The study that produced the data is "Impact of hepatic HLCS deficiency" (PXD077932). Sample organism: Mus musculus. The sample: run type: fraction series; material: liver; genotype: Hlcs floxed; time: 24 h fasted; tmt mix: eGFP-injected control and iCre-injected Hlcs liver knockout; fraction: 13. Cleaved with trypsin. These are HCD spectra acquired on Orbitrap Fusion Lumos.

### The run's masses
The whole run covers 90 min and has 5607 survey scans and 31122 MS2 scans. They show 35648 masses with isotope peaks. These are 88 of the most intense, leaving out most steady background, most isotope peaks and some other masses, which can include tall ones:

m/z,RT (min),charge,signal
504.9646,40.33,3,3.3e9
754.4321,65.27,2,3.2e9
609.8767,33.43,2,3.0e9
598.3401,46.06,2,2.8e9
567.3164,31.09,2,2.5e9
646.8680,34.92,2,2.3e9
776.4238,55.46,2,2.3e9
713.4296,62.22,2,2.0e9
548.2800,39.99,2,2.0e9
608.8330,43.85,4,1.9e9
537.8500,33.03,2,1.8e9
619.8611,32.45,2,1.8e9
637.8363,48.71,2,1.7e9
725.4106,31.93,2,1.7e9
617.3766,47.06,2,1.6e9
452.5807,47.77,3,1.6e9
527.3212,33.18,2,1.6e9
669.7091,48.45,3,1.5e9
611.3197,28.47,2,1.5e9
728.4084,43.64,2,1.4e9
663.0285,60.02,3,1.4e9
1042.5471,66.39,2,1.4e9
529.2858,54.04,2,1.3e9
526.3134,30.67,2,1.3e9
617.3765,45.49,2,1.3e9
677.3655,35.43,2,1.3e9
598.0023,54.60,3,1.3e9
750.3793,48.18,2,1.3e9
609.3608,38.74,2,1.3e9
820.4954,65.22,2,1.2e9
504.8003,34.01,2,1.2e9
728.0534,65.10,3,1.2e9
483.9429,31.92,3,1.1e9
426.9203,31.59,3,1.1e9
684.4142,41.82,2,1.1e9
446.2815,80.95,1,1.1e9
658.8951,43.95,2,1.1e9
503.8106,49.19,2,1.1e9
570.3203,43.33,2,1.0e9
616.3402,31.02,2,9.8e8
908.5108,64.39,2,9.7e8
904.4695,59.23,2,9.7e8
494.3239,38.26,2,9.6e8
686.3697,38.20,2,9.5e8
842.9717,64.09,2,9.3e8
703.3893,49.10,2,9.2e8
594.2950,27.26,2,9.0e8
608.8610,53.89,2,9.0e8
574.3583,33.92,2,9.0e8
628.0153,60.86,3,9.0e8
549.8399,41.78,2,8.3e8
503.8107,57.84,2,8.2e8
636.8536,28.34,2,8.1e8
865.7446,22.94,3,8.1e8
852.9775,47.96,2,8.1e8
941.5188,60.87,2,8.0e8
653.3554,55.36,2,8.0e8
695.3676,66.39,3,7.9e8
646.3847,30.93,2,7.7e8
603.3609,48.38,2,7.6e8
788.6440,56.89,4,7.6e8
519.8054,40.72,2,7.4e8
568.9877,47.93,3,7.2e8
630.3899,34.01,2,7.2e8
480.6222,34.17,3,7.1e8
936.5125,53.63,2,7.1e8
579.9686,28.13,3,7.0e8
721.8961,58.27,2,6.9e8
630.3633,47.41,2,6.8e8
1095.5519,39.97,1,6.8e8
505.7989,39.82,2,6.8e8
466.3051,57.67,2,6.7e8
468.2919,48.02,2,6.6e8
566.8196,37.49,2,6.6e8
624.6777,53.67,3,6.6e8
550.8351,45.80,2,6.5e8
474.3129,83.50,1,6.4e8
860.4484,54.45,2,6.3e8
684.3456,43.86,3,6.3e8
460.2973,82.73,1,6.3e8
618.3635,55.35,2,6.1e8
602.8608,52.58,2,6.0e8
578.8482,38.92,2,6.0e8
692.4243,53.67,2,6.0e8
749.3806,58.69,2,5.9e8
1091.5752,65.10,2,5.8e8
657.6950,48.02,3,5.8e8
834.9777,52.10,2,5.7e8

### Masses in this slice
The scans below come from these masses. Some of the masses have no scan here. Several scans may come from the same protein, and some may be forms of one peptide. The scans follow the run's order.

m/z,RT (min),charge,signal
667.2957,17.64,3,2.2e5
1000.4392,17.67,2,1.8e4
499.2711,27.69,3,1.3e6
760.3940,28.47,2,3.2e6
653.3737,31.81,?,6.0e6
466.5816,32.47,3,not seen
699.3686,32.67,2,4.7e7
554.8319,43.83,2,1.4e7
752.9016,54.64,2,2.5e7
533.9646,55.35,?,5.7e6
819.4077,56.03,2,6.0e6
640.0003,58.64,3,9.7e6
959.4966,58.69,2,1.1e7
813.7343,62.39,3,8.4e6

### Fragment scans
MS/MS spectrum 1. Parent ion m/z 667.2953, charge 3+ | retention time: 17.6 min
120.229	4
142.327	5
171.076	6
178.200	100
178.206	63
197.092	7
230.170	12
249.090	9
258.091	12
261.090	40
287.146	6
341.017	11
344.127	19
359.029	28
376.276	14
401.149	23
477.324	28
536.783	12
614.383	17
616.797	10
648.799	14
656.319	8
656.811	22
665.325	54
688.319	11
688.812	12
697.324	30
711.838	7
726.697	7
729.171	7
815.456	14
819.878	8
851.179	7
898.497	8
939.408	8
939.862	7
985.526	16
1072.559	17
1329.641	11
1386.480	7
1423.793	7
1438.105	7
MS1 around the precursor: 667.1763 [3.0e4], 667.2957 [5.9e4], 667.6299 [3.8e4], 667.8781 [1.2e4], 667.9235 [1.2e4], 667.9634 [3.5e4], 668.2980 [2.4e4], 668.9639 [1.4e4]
Shortlist:
- [Acetyl]-AM[Oxidation]TGSTPC[Carbamidomethyl]SSM[Oxidation]SNHTK[TMT6plex] - almost certain, 99%
From: Serine/threonine-protein kinase 38 (Stk38, Q91VJ4)
Labelled peaks: 376.28 (y1) | 477.32 (y2) | 614.38 (y3) | 815.46 (y5) | 648.80 (y9 2+) | 697.32 (y10 2+) | 819.88 (y13 2+) | 261.09 (b2) | 898.50 (y6-CH4SO) | 985.53 (y7-CH4SO) | 1072.56 (y8-CH4SO) | 616.80 (y9-CH4SO 2+) | 1329.64 (y10-CH4SO) | 665.33 (y10-CH4SO 2+) | 688.32 (y10-H2O 2+) | 688.81 (y10-NH3 2+) | 197.09 (b2-CH4SO) | 344.13 (b3-H2O) | 401.15 (b4-H2O) | 230.17 (intact tag)

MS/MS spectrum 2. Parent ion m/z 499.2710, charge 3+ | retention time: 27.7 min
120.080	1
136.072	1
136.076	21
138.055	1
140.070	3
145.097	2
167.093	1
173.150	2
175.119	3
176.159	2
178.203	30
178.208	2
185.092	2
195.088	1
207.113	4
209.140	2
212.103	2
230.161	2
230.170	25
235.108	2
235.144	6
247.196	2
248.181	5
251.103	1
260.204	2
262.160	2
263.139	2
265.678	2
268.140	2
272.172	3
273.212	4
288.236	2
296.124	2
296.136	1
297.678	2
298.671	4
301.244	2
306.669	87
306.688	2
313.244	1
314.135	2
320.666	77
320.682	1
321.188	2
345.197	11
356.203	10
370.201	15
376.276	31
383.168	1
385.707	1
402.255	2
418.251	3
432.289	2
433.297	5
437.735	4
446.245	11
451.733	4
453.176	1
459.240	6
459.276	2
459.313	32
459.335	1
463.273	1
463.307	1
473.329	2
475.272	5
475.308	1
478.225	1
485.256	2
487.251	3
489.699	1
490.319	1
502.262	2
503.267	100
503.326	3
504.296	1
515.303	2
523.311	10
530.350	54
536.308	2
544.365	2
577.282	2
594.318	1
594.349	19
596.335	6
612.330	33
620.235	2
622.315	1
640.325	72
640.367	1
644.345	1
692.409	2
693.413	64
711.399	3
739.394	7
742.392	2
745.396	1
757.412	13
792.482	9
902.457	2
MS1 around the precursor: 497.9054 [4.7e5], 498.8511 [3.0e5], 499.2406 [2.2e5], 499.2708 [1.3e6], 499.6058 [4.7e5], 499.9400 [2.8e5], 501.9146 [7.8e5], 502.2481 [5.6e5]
Shortlist:
- [TMT6plex]-DTGHVYAM[Oxidation]K[TMT6plex] - almost certain, 99%
From: Serine/threonine-protein kinase 38 (Stk38, Q91VJ4)
Labelled peaks: 376.28 (y1) | 523.31 (y2) | 262.16 (y2 2+) | 594.35 (y3) | 297.68 (y3 2+) | 757.41 (y4) | 345.20 (b1) | 446.25 (b2) | 503.27 (b3) | 640.33 (b4) | 320.67 (b4 2+) | 739.39 (b5) | 370.20 (b5 2+) | 902.46 (b6) | 451.73 (b6 2+) | 487.25 (b7 2+) | 459.31 (y2-CH4SO) | 230.16 (y2-CH4SO 2+) | 530.35 (y3-CH4SO) | 265.68 (y3-CH4SO 2+) | 693.41 (y4-CH4SO) | 792.48 (y5-CH4SO) | 485.26 (b3-H2O) | 622.32 (b4-H2O) | 418.25 (a2) | 475.27 (a3) | 612.33 (a4) | 711.40 (a5) | 167.09 (int(GH-CO)) | 195.09 (int(GH)) | 207.11 (int(YA-CO)) | 235.11 (int(YA)) | 235.14 (int(VY-CO)) | 263.14 (int(VY)) | 296.14 (int(TGH)) | 136.08 (immonium Y) | 230.17 (intact tag)

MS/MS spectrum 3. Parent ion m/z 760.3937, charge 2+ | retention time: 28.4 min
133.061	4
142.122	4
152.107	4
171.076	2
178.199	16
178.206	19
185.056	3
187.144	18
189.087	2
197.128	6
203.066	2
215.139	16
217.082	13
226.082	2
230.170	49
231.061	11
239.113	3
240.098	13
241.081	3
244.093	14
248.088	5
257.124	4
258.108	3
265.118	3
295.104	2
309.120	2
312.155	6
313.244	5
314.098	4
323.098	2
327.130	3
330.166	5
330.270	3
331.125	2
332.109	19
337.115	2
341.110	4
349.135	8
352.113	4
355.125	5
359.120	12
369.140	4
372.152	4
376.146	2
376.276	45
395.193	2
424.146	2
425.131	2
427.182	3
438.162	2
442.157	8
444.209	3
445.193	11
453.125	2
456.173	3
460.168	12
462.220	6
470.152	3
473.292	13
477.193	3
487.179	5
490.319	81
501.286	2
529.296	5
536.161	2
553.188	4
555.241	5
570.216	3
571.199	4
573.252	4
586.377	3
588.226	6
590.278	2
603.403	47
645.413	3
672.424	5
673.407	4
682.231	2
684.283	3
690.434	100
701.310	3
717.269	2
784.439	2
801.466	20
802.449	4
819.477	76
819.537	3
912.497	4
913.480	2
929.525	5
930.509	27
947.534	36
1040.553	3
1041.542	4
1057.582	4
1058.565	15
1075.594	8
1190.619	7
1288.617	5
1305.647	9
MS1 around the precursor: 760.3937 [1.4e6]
Shortlist:
- ITDDQQESLNK[TMT6plex] - almost certain, 99%
From: Lupus La protein homolog (Ssb, P32067)
Labelled peaks: 376.28 (y1) | 490.32 (y2) | 603.40 (y3) | 690.43 (y4) | 819.48 (y5) | 947.53 (y6) | 1075.59 (y7) | 1190.62 (y8) | 1305.65 (y9) | 215.14 (b2) | 330.17 (b3) | 445.19 (b4) | 573.25 (b5) | 701.31 (b6) | 473.29 (y2-NH3) | 586.38 (y3-NH3) | 672.42 (y4-H2O) | 673.41 (y4-NH3) | 801.47 (y5-H2O) | 802.45 (y5-NH3) | 929.53 (y6-H2O) | 930.51 (y6-NH3) | 1057.58 (y7-H2O) | 1058.57 (y7-NH3) | 529.30 (y7-H2O 2+) | 1288.62 (y9-NH3) | 197.13 (b2-H2O) | 312.16 (b3-H2O) | 427.18 (b4-H2O) | 555.24 (b5-H2O) | 684.28 (b6-NH3) | 187.14 (a2) | 189.09 (int(TD-CO)) | 203.07 (int(DD-CO)) | 217.08 (int(TD)) | 231.06 (int(DD)) | 240.10 (int(QE-H2O)) | 244.09 (int(DQ)) | 257.12 (int(QQ)) | 258.11 (int(QE)) | 314.10 (int(TDD-H2O)) | 332.11 (int(TDD)) | 359.12 (int(DDQ)) | 372.15 (int(DQQ)) | 444.21 (int(ESLN)) | 460.17 (int(TDDQ)) | 487.18 (int(DDQQ)) | 230.17 (intact tag)

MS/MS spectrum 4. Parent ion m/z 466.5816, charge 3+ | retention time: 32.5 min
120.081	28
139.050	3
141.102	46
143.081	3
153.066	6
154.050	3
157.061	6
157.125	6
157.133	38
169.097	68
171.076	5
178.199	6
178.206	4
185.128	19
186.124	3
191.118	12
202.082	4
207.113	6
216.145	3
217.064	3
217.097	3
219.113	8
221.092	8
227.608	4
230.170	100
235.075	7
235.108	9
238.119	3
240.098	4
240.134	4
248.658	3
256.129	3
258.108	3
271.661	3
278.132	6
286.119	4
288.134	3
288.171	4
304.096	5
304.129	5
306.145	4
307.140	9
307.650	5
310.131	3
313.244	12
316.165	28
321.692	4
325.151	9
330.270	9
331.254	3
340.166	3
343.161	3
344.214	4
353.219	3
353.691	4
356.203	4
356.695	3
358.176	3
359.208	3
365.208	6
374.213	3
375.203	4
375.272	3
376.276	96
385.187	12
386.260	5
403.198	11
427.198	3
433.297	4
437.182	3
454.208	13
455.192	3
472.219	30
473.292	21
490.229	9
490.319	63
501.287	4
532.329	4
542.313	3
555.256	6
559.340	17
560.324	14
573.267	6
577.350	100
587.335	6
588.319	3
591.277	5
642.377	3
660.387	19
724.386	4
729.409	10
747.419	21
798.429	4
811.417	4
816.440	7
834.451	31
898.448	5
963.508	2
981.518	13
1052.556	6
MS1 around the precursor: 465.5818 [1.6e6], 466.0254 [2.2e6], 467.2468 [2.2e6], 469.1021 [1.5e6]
Shortlist:
- IAPAFSSM[Oxidation]SNK[TMT6plex] - almost certain, 99%
From: Thioredoxin-like protein 1 (Txnl1, Q8CDN6)
Labelled peaks: 376.28 (y1) | 490.32 (y2) | 577.35 (y3) | 724.39 (y4) | 811.42 (y5) | 898.45 (y6) | 185.13 (b2) | 353.22 (b4) | 473.29 (y2-NH3) | 559.34 (y3-H2O) | 560.32 (y3-NH3) | 660.39 (y4-CH4SO) | 353.69 (y4-H2O 2+) | 747.42 (y5-CH4SO) | 834.45 (y6-CH4SO) | 981.52 (y7-CH4SO) | 1052.56 (y8-CH4SO) | 157.13 (a2) | 240.13 (int(APA)) | 288.13 (int(AFS-H2O)) | 306.15 (int(AFS)) | 316.17 (int(PAF)) | 403.20 (int(PAFS)) | 490.23 (int(PAFSS)) | 120.08 (immonium F) | 230.17 (intact tag)

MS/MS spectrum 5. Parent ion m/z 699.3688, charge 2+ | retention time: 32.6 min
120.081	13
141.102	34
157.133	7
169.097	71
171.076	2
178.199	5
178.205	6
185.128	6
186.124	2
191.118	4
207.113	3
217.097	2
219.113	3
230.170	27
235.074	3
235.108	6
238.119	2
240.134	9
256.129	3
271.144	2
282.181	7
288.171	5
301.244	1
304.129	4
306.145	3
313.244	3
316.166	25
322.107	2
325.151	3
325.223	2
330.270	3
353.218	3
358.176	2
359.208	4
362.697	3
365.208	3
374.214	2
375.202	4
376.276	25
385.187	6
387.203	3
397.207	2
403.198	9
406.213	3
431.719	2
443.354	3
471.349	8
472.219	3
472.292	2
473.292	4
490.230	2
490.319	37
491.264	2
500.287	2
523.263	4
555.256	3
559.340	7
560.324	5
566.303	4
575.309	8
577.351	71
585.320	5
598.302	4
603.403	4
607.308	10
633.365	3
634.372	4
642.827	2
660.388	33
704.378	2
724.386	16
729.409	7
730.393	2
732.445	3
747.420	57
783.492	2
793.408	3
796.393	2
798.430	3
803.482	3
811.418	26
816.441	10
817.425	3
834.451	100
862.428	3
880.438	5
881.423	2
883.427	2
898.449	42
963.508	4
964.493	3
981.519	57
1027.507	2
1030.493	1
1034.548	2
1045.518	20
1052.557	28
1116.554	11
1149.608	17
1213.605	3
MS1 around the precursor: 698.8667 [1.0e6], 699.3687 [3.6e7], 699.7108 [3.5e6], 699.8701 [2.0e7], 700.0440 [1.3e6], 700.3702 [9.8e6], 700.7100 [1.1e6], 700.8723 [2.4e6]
The same neutral mass as scan 4, in a different charge state and at about the same time. Recurring here: that scan's b2, b4, y1, y2, y3, y4, y5 and y6.
Shortlist:
- IAPAFSSM[Oxidation]SNK[TMT6plex] - almost certain, 99%
From: Thioredoxin-like protein 1 (Txnl1, Q8CDN6)
Labelled peaks: 376.28 (y1) | 490.32 (y2) | 577.35 (y3) | 724.39 (y4) | 811.42 (y5) | 406.21 (y5 2+) | 898.45 (y6) | 1045.52 (y7) | 523.26 (y7 2+) | 1116.55 (y8) | 1213.61 (y9) | 607.31 (y9 2+) | 642.83 (y10 2+) | 185.13 (b2) | 282.18 (b3) | 353.22 (b4) | 500.29 (b5) | 473.29 (y2-NH3) | 559.34 (y3-H2O) | 560.32 (y3-NH3) | 660.39 (y4-CH4SO) | 747.42 (y5-CH4SO) | 793.41 (y5-H2O) | 374.21 (y5-CH4SO 2+) | 397.21 (y5-H2O 2+) | 834.45 (y6-CH4SO) | 880.44 (y6-H2O) | 881.42 (y6-NH3) | 981.52 (y7-CH4SO) | 1027.51 (y7-H2O) | 491.26 (y7-CH4SO 2+) | 1052.56 (y8-CH4SO) | 1149.61 (y9-CH4SO) | 575.31 (y9-CH4SO 2+) | 598.30 (y9-H2O 2+) | 157.13 (a2) | 325.22 (a4) | 472.29 (a5) | 240.13 (int(APA)) | 306.15 (int(AFS)) | 316.17 (int(PAF)) | 322.11 (int(SSM[Oxidation])) | 387.20 (int(APAF)) | 403.20 (int(PAFS)) | 490.23 (int(PAFSS)) | 120.08 (immonium F) | 230.17 (intact tag)

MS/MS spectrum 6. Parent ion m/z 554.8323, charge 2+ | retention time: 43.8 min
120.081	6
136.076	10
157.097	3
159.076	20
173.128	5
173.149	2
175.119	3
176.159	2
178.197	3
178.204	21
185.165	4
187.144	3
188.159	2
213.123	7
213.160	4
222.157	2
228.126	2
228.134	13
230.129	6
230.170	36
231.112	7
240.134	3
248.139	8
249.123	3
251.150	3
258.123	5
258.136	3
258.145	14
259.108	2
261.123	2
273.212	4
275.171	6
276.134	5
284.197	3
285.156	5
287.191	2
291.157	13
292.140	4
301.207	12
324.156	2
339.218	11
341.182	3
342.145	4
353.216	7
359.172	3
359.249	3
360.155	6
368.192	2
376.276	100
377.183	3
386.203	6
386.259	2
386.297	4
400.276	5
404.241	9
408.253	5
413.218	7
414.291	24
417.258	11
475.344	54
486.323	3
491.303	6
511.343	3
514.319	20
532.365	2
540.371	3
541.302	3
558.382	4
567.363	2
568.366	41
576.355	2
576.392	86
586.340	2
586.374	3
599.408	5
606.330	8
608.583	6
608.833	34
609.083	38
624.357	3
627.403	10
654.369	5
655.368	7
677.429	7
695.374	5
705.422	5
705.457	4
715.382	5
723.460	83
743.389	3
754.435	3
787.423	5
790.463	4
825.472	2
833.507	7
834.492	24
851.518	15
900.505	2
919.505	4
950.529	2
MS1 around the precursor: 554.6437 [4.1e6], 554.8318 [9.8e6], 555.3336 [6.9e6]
Shortlist:
- TGVQFTVK[TMT6plex] - almost certain, 99%
From: Signal transducer and activator of transcription 1 (Stat1, P42225)
Labelled peaks: 376.28 (y1) | 475.34 (y2) | 576.39 (y3) | 723.46 (y4) | 851.52 (y5) | 159.08 (b2) | 258.15 (b3) | 386.20 (b4) | 359.25 (y1-NH3) | 558.38 (y3-H2O) | 705.46 (y4-H2O) | 833.51 (y5-H2O) | 834.49 (y5-NH3) | 417.26 (y5-H2O 2+) | 240.13 (b3-H2O) | 368.19 (b4-H2O) | 715.38 (b7-H2O) | 157.10 (int(GV)) | 228.13 (int(VQ)) | 231.11 (int(FT-H2O)) | 248.14 (int(QF-CO)) | 249.12 (int(FT)) | 276.13 (int(QF)) | 285.16 (int(GVQ)) | 359.17 (int(QFT-H2O)) | 377.18 (int(QFT)) | 120.08 (immonium F) | 230.17 (intact tag)

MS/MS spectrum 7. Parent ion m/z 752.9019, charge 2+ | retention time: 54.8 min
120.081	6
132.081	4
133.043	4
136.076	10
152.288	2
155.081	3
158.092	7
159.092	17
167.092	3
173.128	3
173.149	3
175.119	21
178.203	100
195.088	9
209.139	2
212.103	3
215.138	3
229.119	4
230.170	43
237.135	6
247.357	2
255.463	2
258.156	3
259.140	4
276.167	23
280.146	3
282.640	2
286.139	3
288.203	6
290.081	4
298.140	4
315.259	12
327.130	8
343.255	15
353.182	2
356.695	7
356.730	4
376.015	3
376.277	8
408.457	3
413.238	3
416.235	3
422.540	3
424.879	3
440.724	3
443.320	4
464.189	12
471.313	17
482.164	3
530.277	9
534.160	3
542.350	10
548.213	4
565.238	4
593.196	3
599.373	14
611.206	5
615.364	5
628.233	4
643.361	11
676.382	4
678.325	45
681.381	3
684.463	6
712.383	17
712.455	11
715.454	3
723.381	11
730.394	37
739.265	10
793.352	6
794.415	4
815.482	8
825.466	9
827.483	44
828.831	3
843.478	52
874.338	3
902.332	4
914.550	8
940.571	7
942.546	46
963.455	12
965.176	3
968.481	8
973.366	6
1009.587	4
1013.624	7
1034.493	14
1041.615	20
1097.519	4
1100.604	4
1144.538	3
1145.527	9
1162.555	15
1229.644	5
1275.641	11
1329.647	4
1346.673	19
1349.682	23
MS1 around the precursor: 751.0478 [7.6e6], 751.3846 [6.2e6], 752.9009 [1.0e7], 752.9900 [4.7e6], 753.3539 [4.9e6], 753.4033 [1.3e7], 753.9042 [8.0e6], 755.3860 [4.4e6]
Shortlist:
- [TMT6plex]-LQAGIDLC[Carbamidomethyl]ETR - almost certain, 99%
From: Isoaspartyl peptidase/L-asparaginase (Asrgl1, Q8C0M9)
Labelled peaks: 175.12 (y1) | 276.17 (y2) | 565.24 (y4) | 678.33 (y5) | 793.35 (y6) | 963.46 (y8) | 1034.49 (y9) | 1162.56 (y10) | 343.26 (b1) | 471.31 (b2) | 542.35 (b3) | 599.37 (b4) | 712.46 (b5) | 827.48 (b6) | 940.57 (b7) | 1100.60 (b8) | 1229.64 (b9) | 158.09 (y1-NH3) | 258.16 (y2-H2O) | 259.14 (y2-NH3) | 548.21 (y4-NH3) | 1144.54 (y10-H2O) | 1145.53 (y10-NH3) | 315.26 (a1) | 443.32 (a2) | 684.46 (a5) | 286.14 (int(GID)) | 133.04 (immonium C(cam)) | 230.17 (intact tag)

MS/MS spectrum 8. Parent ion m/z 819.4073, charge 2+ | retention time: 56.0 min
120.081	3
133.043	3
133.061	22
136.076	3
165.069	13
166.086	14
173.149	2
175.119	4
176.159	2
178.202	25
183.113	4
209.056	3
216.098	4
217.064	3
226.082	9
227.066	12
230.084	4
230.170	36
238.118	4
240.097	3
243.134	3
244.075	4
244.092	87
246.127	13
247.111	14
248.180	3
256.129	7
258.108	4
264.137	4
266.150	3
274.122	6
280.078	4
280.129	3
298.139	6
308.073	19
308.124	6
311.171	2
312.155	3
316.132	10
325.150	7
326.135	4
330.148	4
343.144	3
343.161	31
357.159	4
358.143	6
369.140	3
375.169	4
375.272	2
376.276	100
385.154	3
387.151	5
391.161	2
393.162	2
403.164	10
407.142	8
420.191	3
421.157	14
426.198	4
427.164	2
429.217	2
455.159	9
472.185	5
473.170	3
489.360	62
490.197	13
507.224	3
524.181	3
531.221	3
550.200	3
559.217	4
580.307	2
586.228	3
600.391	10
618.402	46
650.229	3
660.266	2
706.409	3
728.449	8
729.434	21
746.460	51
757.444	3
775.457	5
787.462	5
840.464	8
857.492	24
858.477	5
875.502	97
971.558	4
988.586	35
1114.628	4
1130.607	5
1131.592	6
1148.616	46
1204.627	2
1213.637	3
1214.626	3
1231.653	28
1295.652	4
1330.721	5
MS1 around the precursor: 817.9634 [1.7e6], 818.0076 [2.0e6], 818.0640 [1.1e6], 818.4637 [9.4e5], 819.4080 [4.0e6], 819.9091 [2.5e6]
Shortlist:
- DQVM[Oxidation]C[Carbamidomethyl]IEQEIK[TMT6plex] - almost certain, 99%
From: Signal transducer and activator of transcription 1 (Stat1, P42225)
Labelled peaks: 376.28 (y1) | 489.36 (y2) | 618.40 (y3) | 746.46 (y4) | 875.50 (y5) | 988.59 (y6) | 1148.62 (y7) | 1295.65 (y8) | 244.09 (b2) | 343.16 (b3) | 490.20 (b4) | 650.23 (b5) | 600.39 (y3-H2O) | 728.45 (y4-H2O) | 729.43 (y4-NH3) | 857.49 (y5-H2O) | 858.48 (y5-NH3) | 971.56 (y6-NH3) | 1130.61 (y7-H2O) | 1131.59 (y7-NH3) | 1231.65 (y8-CH4SO) | 1330.72 (y9-CH4SO) | 226.08 (b2-H2O) | 227.07 (b2-NH3) | 325.15 (b3-H2O) | 326.14 (b3-NH3) | 426.20 (b4-CH4SO) | 472.19 (b4-H2O) | 473.17 (b4-NH3) | 586.23 (b5-CH4SO) | 216.10 (a2) | 240.10 (int(EQ-H2O)) | 243.13 (int(IE)) | 246.13 (int(C[Carbamidomethyl]I-CO)) | 247.11 (int(VM[Oxidation])) | 258.11 (int(EQ)) | 274.12 (int(C[Carbamidomethyl]I)) | 280.08 (int(M[Oxidation]C[Carbamidomethyl]-CO)) | 308.07 (int(M[Oxidation]C[Carbamidomethyl])) | 369.14 (int(EQE-H2O)) | 375.17 (int(QVM[Oxidation])) | 385.15 (int(C[Carbamidomethyl]IE-H2O)) | 387.15 (int(EQE)) | 403.16 (int(C[Carbamidomethyl]IE)) | 407.14 (int(VM[Oxidation]C[Carbamidomethyl])) | 421.16 (int(M[Oxidation]C[Carbamidomethyl]I)) | 531.22 (int(C[Carbamidomethyl]IEQ)) | 550.20 (int(M[Oxidation]C[Carbamidomethyl]IE)) | 133.04 (immonium C(cam)) | 230.17 (intact tag)

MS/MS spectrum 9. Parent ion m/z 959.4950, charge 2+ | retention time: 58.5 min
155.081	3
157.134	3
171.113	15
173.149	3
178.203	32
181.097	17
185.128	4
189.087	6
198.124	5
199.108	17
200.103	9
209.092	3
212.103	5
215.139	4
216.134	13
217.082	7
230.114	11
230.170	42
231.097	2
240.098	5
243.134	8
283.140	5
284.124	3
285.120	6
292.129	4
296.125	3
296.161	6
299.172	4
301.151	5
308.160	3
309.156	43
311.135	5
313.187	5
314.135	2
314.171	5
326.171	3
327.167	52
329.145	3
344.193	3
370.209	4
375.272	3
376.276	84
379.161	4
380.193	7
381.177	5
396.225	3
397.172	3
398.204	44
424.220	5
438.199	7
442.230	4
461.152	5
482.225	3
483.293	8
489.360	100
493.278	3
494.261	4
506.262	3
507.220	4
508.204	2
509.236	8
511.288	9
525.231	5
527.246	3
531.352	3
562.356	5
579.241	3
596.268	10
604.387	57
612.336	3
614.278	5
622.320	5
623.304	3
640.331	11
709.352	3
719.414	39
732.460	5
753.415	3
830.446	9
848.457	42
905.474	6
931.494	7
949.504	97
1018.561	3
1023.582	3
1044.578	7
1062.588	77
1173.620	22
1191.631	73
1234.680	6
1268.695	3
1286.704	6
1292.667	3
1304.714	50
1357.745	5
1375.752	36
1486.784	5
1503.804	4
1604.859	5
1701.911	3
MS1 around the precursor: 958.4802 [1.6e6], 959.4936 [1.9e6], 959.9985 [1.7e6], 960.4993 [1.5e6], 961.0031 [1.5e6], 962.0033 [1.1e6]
Shortlist:
- SEPTQALELTEDDIK[TMT6plex] - almost certain, 99%
From: Thioredoxin-like protein 1 (Txnl1, Q8CDN6)
Labelled peaks: 376.28 (y1) | 489.36 (y2) | 604.39 (y3) | 719.41 (y4) | 848.46 (y5) | 949.50 (y6) | 1062.59 (y7) | 1191.63 (y8) | 1304.71 (y9) | 1375.75 (y10) | 1503.80 (y11) | 1604.86 (y12) | 1701.91 (y13) | 217.08 (b2) | 314.14 (b3) | 614.28 (b6) | 830.45 (y5-H2O) | 931.49 (y6-H2O) | 1044.58 (y7-H2O) | 1173.62 (y8-H2O) | 1286.70 (y9-H2O) | 1357.75 (y10-H2O) | 1486.78 (y11-NH3) | 296.13 (b3-H2O) | 397.17 (b4-H2O) | 525.23 (b5-H2O) | 596.27 (b6-H2O) | 709.35 (b7-H2O) | 189.09 (a2) | 157.13 (int(AL-CO)) | 171.11 (int(PT-CO)) | 181.10 (int(PT-H2O)) | 185.13 (int(AL)) | 199.11 (int(PT)) | 200.10 (int(QA)) | 212.10 (int(TQ-H2O)) | 215.14 (int(LT)) | 230.11 (int(TQ)) | 231.10 (int(TE)) | 243.13 (int(LE)) | 283.14 (int(TQA-H2O)) | 296.16 (int(ALE-H2O)) | 301.15 (int(TQA)) | 309.16 (int(PTQ-H2O)) | 313.19 (int(QAL)) | 314.17 (int(ALE)) | 327.17 (int(PTQ)) | 398.20 (int(PTQA)) | 442.23 (int(QALE)) | 461.15 (int(TEDD)) | 511.29 (int(PTQAL)) | 640.33 (int(PTQALE)) | 230.17 (intact tag)

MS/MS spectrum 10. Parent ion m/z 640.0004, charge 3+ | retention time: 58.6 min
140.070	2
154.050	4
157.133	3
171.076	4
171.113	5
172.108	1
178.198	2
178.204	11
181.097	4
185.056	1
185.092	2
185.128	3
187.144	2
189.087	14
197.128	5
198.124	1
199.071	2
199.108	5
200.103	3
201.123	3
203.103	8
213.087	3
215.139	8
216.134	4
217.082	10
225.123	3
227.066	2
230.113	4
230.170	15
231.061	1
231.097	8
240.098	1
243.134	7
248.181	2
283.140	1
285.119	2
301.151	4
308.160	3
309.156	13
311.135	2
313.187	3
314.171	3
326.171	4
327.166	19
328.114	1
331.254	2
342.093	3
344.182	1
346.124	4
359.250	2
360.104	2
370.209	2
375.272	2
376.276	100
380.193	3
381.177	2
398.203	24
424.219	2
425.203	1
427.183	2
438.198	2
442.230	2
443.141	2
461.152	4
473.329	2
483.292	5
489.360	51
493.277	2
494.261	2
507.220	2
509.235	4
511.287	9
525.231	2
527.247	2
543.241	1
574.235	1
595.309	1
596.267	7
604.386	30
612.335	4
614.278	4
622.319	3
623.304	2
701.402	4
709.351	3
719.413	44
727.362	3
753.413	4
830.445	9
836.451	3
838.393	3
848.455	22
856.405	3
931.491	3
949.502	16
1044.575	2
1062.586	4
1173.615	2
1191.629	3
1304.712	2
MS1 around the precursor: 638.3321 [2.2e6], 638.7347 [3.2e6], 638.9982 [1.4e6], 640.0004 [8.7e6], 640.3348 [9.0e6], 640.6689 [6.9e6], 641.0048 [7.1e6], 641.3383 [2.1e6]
The same neutral mass as scan 9, in a different charge state and at about the same time. Shared peaks include scan 9's y2, y3, y4, y5, y6, y7, y8 and y9.
Shortlist:
- SEPTQALELTEDDIK[TMT6plex] - almost certain, 99%
From: Thioredoxin-like protein 1 (Txnl1, Q8CDN6)
Labelled peaks: 376.28 (y1) | 489.36 (y2) | 604.39 (y3) | 719.41 (y4) | 848.46 (y5) | 949.50 (y6) | 1062.59 (y7) | 1191.63 (y8) | 1304.71 (y9) | 217.08 (b2) | 543.24 (b5) | 614.28 (b6) | 727.36 (b7) | 856.41 (b8) | 359.25 (y1-NH3) | 701.40 (y4-H2O) | 830.45 (y5-H2O) | 931.49 (y6-H2O) | 1044.58 (y7-H2O) | 1173.62 (y8-H2O) | 199.07 (b2-H2O) | 525.23 (b5-H2O) | 596.27 (b6-H2O) | 709.35 (b7-H2O) | 838.39 (b8-H2O) | 189.09 (a2) | 157.13 (int(AL-CO)) | 171.11 (int(PT-CO)) | 172.11 (int(QA-CO)) | 181.10 (int(PT-H2O)) | 185.13 (int(AL)) | 187.14 (int(LT-CO)) | 197.13 (int(LT-H2O)) | 199.11 (int(PT)) | 200.10 (int(QA)) | 203.10 (int(TE-CO)) | 213.09 (int(TE-H2O)) | 215.14 (int(LT)) | 225.12 (int(LE-H2O)) | 230.11 (int(TQ)) | 231.06 (int(DD)) | 231.10 (int(TE)) | 243.13 (int(LE)) | 283.14 (int(TQA-H2O)) | 301.15 (int(TQA)) | 309.16 (int(PTQ-H2O)) | 313.19 (int(QAL)) | 314.17 (int(ALE)) | 326.17 (int(ELT-H2O)) | 327.17 (int(PTQ)) | 328.11 (int(TED-H2O)) | 342.09 (int(EDD-H2O)) | 344.18 (int(ELT)) | 346.12 (int(TED)) | 360.10 (int(EDD)) | 398.20 (int(PTQA)) | 442.23 (int(QALE)) | 461.15 (int(TEDD)) | 511.29 (int(PTQAL)) | 230.17 (intact tag)

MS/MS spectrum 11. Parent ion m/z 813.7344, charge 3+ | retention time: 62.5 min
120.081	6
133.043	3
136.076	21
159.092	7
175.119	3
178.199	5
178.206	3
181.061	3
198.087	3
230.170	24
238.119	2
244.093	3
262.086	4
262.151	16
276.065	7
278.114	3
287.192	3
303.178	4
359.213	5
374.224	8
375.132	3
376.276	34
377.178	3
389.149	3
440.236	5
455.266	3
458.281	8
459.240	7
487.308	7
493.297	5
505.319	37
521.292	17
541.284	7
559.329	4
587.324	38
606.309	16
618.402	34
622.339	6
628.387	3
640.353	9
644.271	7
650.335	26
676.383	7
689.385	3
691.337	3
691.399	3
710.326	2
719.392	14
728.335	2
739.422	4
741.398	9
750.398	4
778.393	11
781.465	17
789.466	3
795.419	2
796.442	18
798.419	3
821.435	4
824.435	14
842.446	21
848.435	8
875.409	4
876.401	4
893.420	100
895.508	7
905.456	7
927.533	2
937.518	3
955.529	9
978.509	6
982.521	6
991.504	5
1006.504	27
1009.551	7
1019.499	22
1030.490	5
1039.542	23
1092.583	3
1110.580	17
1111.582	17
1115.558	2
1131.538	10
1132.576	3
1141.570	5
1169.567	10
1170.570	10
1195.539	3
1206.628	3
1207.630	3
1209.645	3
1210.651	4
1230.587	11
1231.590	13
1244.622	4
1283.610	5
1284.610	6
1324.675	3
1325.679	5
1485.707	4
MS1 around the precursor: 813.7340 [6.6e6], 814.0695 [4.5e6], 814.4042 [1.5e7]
Shortlist:
- [TMT6plex]-GSFEQDLYNM[Oxidation]NNYLEK[TMT6plex] - almost certain, 99%
From: Apolipoprotein A-V (Apoa5, Q8C7G5)
Labelled peaks: 376.28 (y1) | 505.32 (y2) | 618.40 (y3) | 781.47 (y4) | 895.51 (y5) | 1009.55 (y6) | 287.19 (b1) | 374.22 (b2) | 521.29 (b3) | 650.34 (b4) | 778.39 (b5) | 893.42 (b6) | 1006.50 (b7) | 1169.57 (b8) | 1283.61 (b9) | 487.31 (y2-H2O) | 1092.58 (y7-CH4SO) | 1206.63 (y8-CH4SO) | 875.41 (b6-H2O) | 876.40 (b6-NH3) | 493.30 (a3) | 622.34 (a4) | 750.40 (a5) | 978.51 (a7) | 1141.57 (a8) | 244.09 (int(QD)) | 262.09 (int(NM[Oxidation])) | 278.11 (int(YN)) | 120.08 (immonium F) | 136.08 (immonium Y) | 230.17 (intact tag) | 1170.57 (b8 isotope) | 1207.63 (y8-CH4SO isotope) | 1284.61 (b9 isotope)

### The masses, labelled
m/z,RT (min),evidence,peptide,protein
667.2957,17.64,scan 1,[Acetyl]-AM[Oxidation]TGSTPC[Carbamidomethyl]SSM[Oxidation]SNHTK[TMT6plex],Stk38
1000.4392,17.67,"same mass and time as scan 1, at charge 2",[Acetyl]-AM[Oxidation]TGSTPC[Carbamidomethyl]SSM[Oxidation]SNHTK[TMT6plex],Stk38
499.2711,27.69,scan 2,[TMT6plex]-DTGHVYAM[Oxidation]K[TMT6plex],Stk38
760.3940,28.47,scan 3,ITDDQQESLNK[TMT6plex],Ssb
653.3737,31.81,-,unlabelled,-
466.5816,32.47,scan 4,IAPAFSSM[Oxidation]SNK[TMT6plex],Txnl1
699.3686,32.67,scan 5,IAPAFSSM[Oxidation]SNK[TMT6plex],Txnl1
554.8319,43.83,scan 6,TGVQFTVK[TMT6plex],Stat1
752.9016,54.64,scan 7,[TMT6plex]-LQAGIDLC[Carbamidomethyl]ETR,Asrgl1
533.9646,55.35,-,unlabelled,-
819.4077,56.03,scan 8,DQVM[Oxidation]C[Carbamidomethyl]IEQEIK[TMT6plex],Stat1
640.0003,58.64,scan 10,SEPTQALELTEDDIK[TMT6plex],Txnl1
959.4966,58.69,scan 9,SEPTQALELTEDDIK[TMT6plex],Txnl1
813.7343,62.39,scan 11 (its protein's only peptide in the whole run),[TMT6plex]-GSFEQDLYNM[Oxidation]NNYLEK[TMT6plex],Apoa5 (rests on one peptide)

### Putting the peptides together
- Scans 1 and 2: 2 peptides of Serine/threonine-protein kinase 38 (Stk38, Q91VJ4). These scans cover residues 2-17 and 110-118 of its 465 residues.
- Scans 4, 5, 9 and 10: 2 peptides of Thioredoxin-like protein 1 (Txnl1, Q8CDN6). These scans cover residues 40-50 and 212-226 of its 289 residues.
- Scans 6 and 8: 2 peptides of Signal transducer and activator of transcription 1 (Stat1, P42225). These scans cover residues 151-161 and 337-344 of its 749 residues.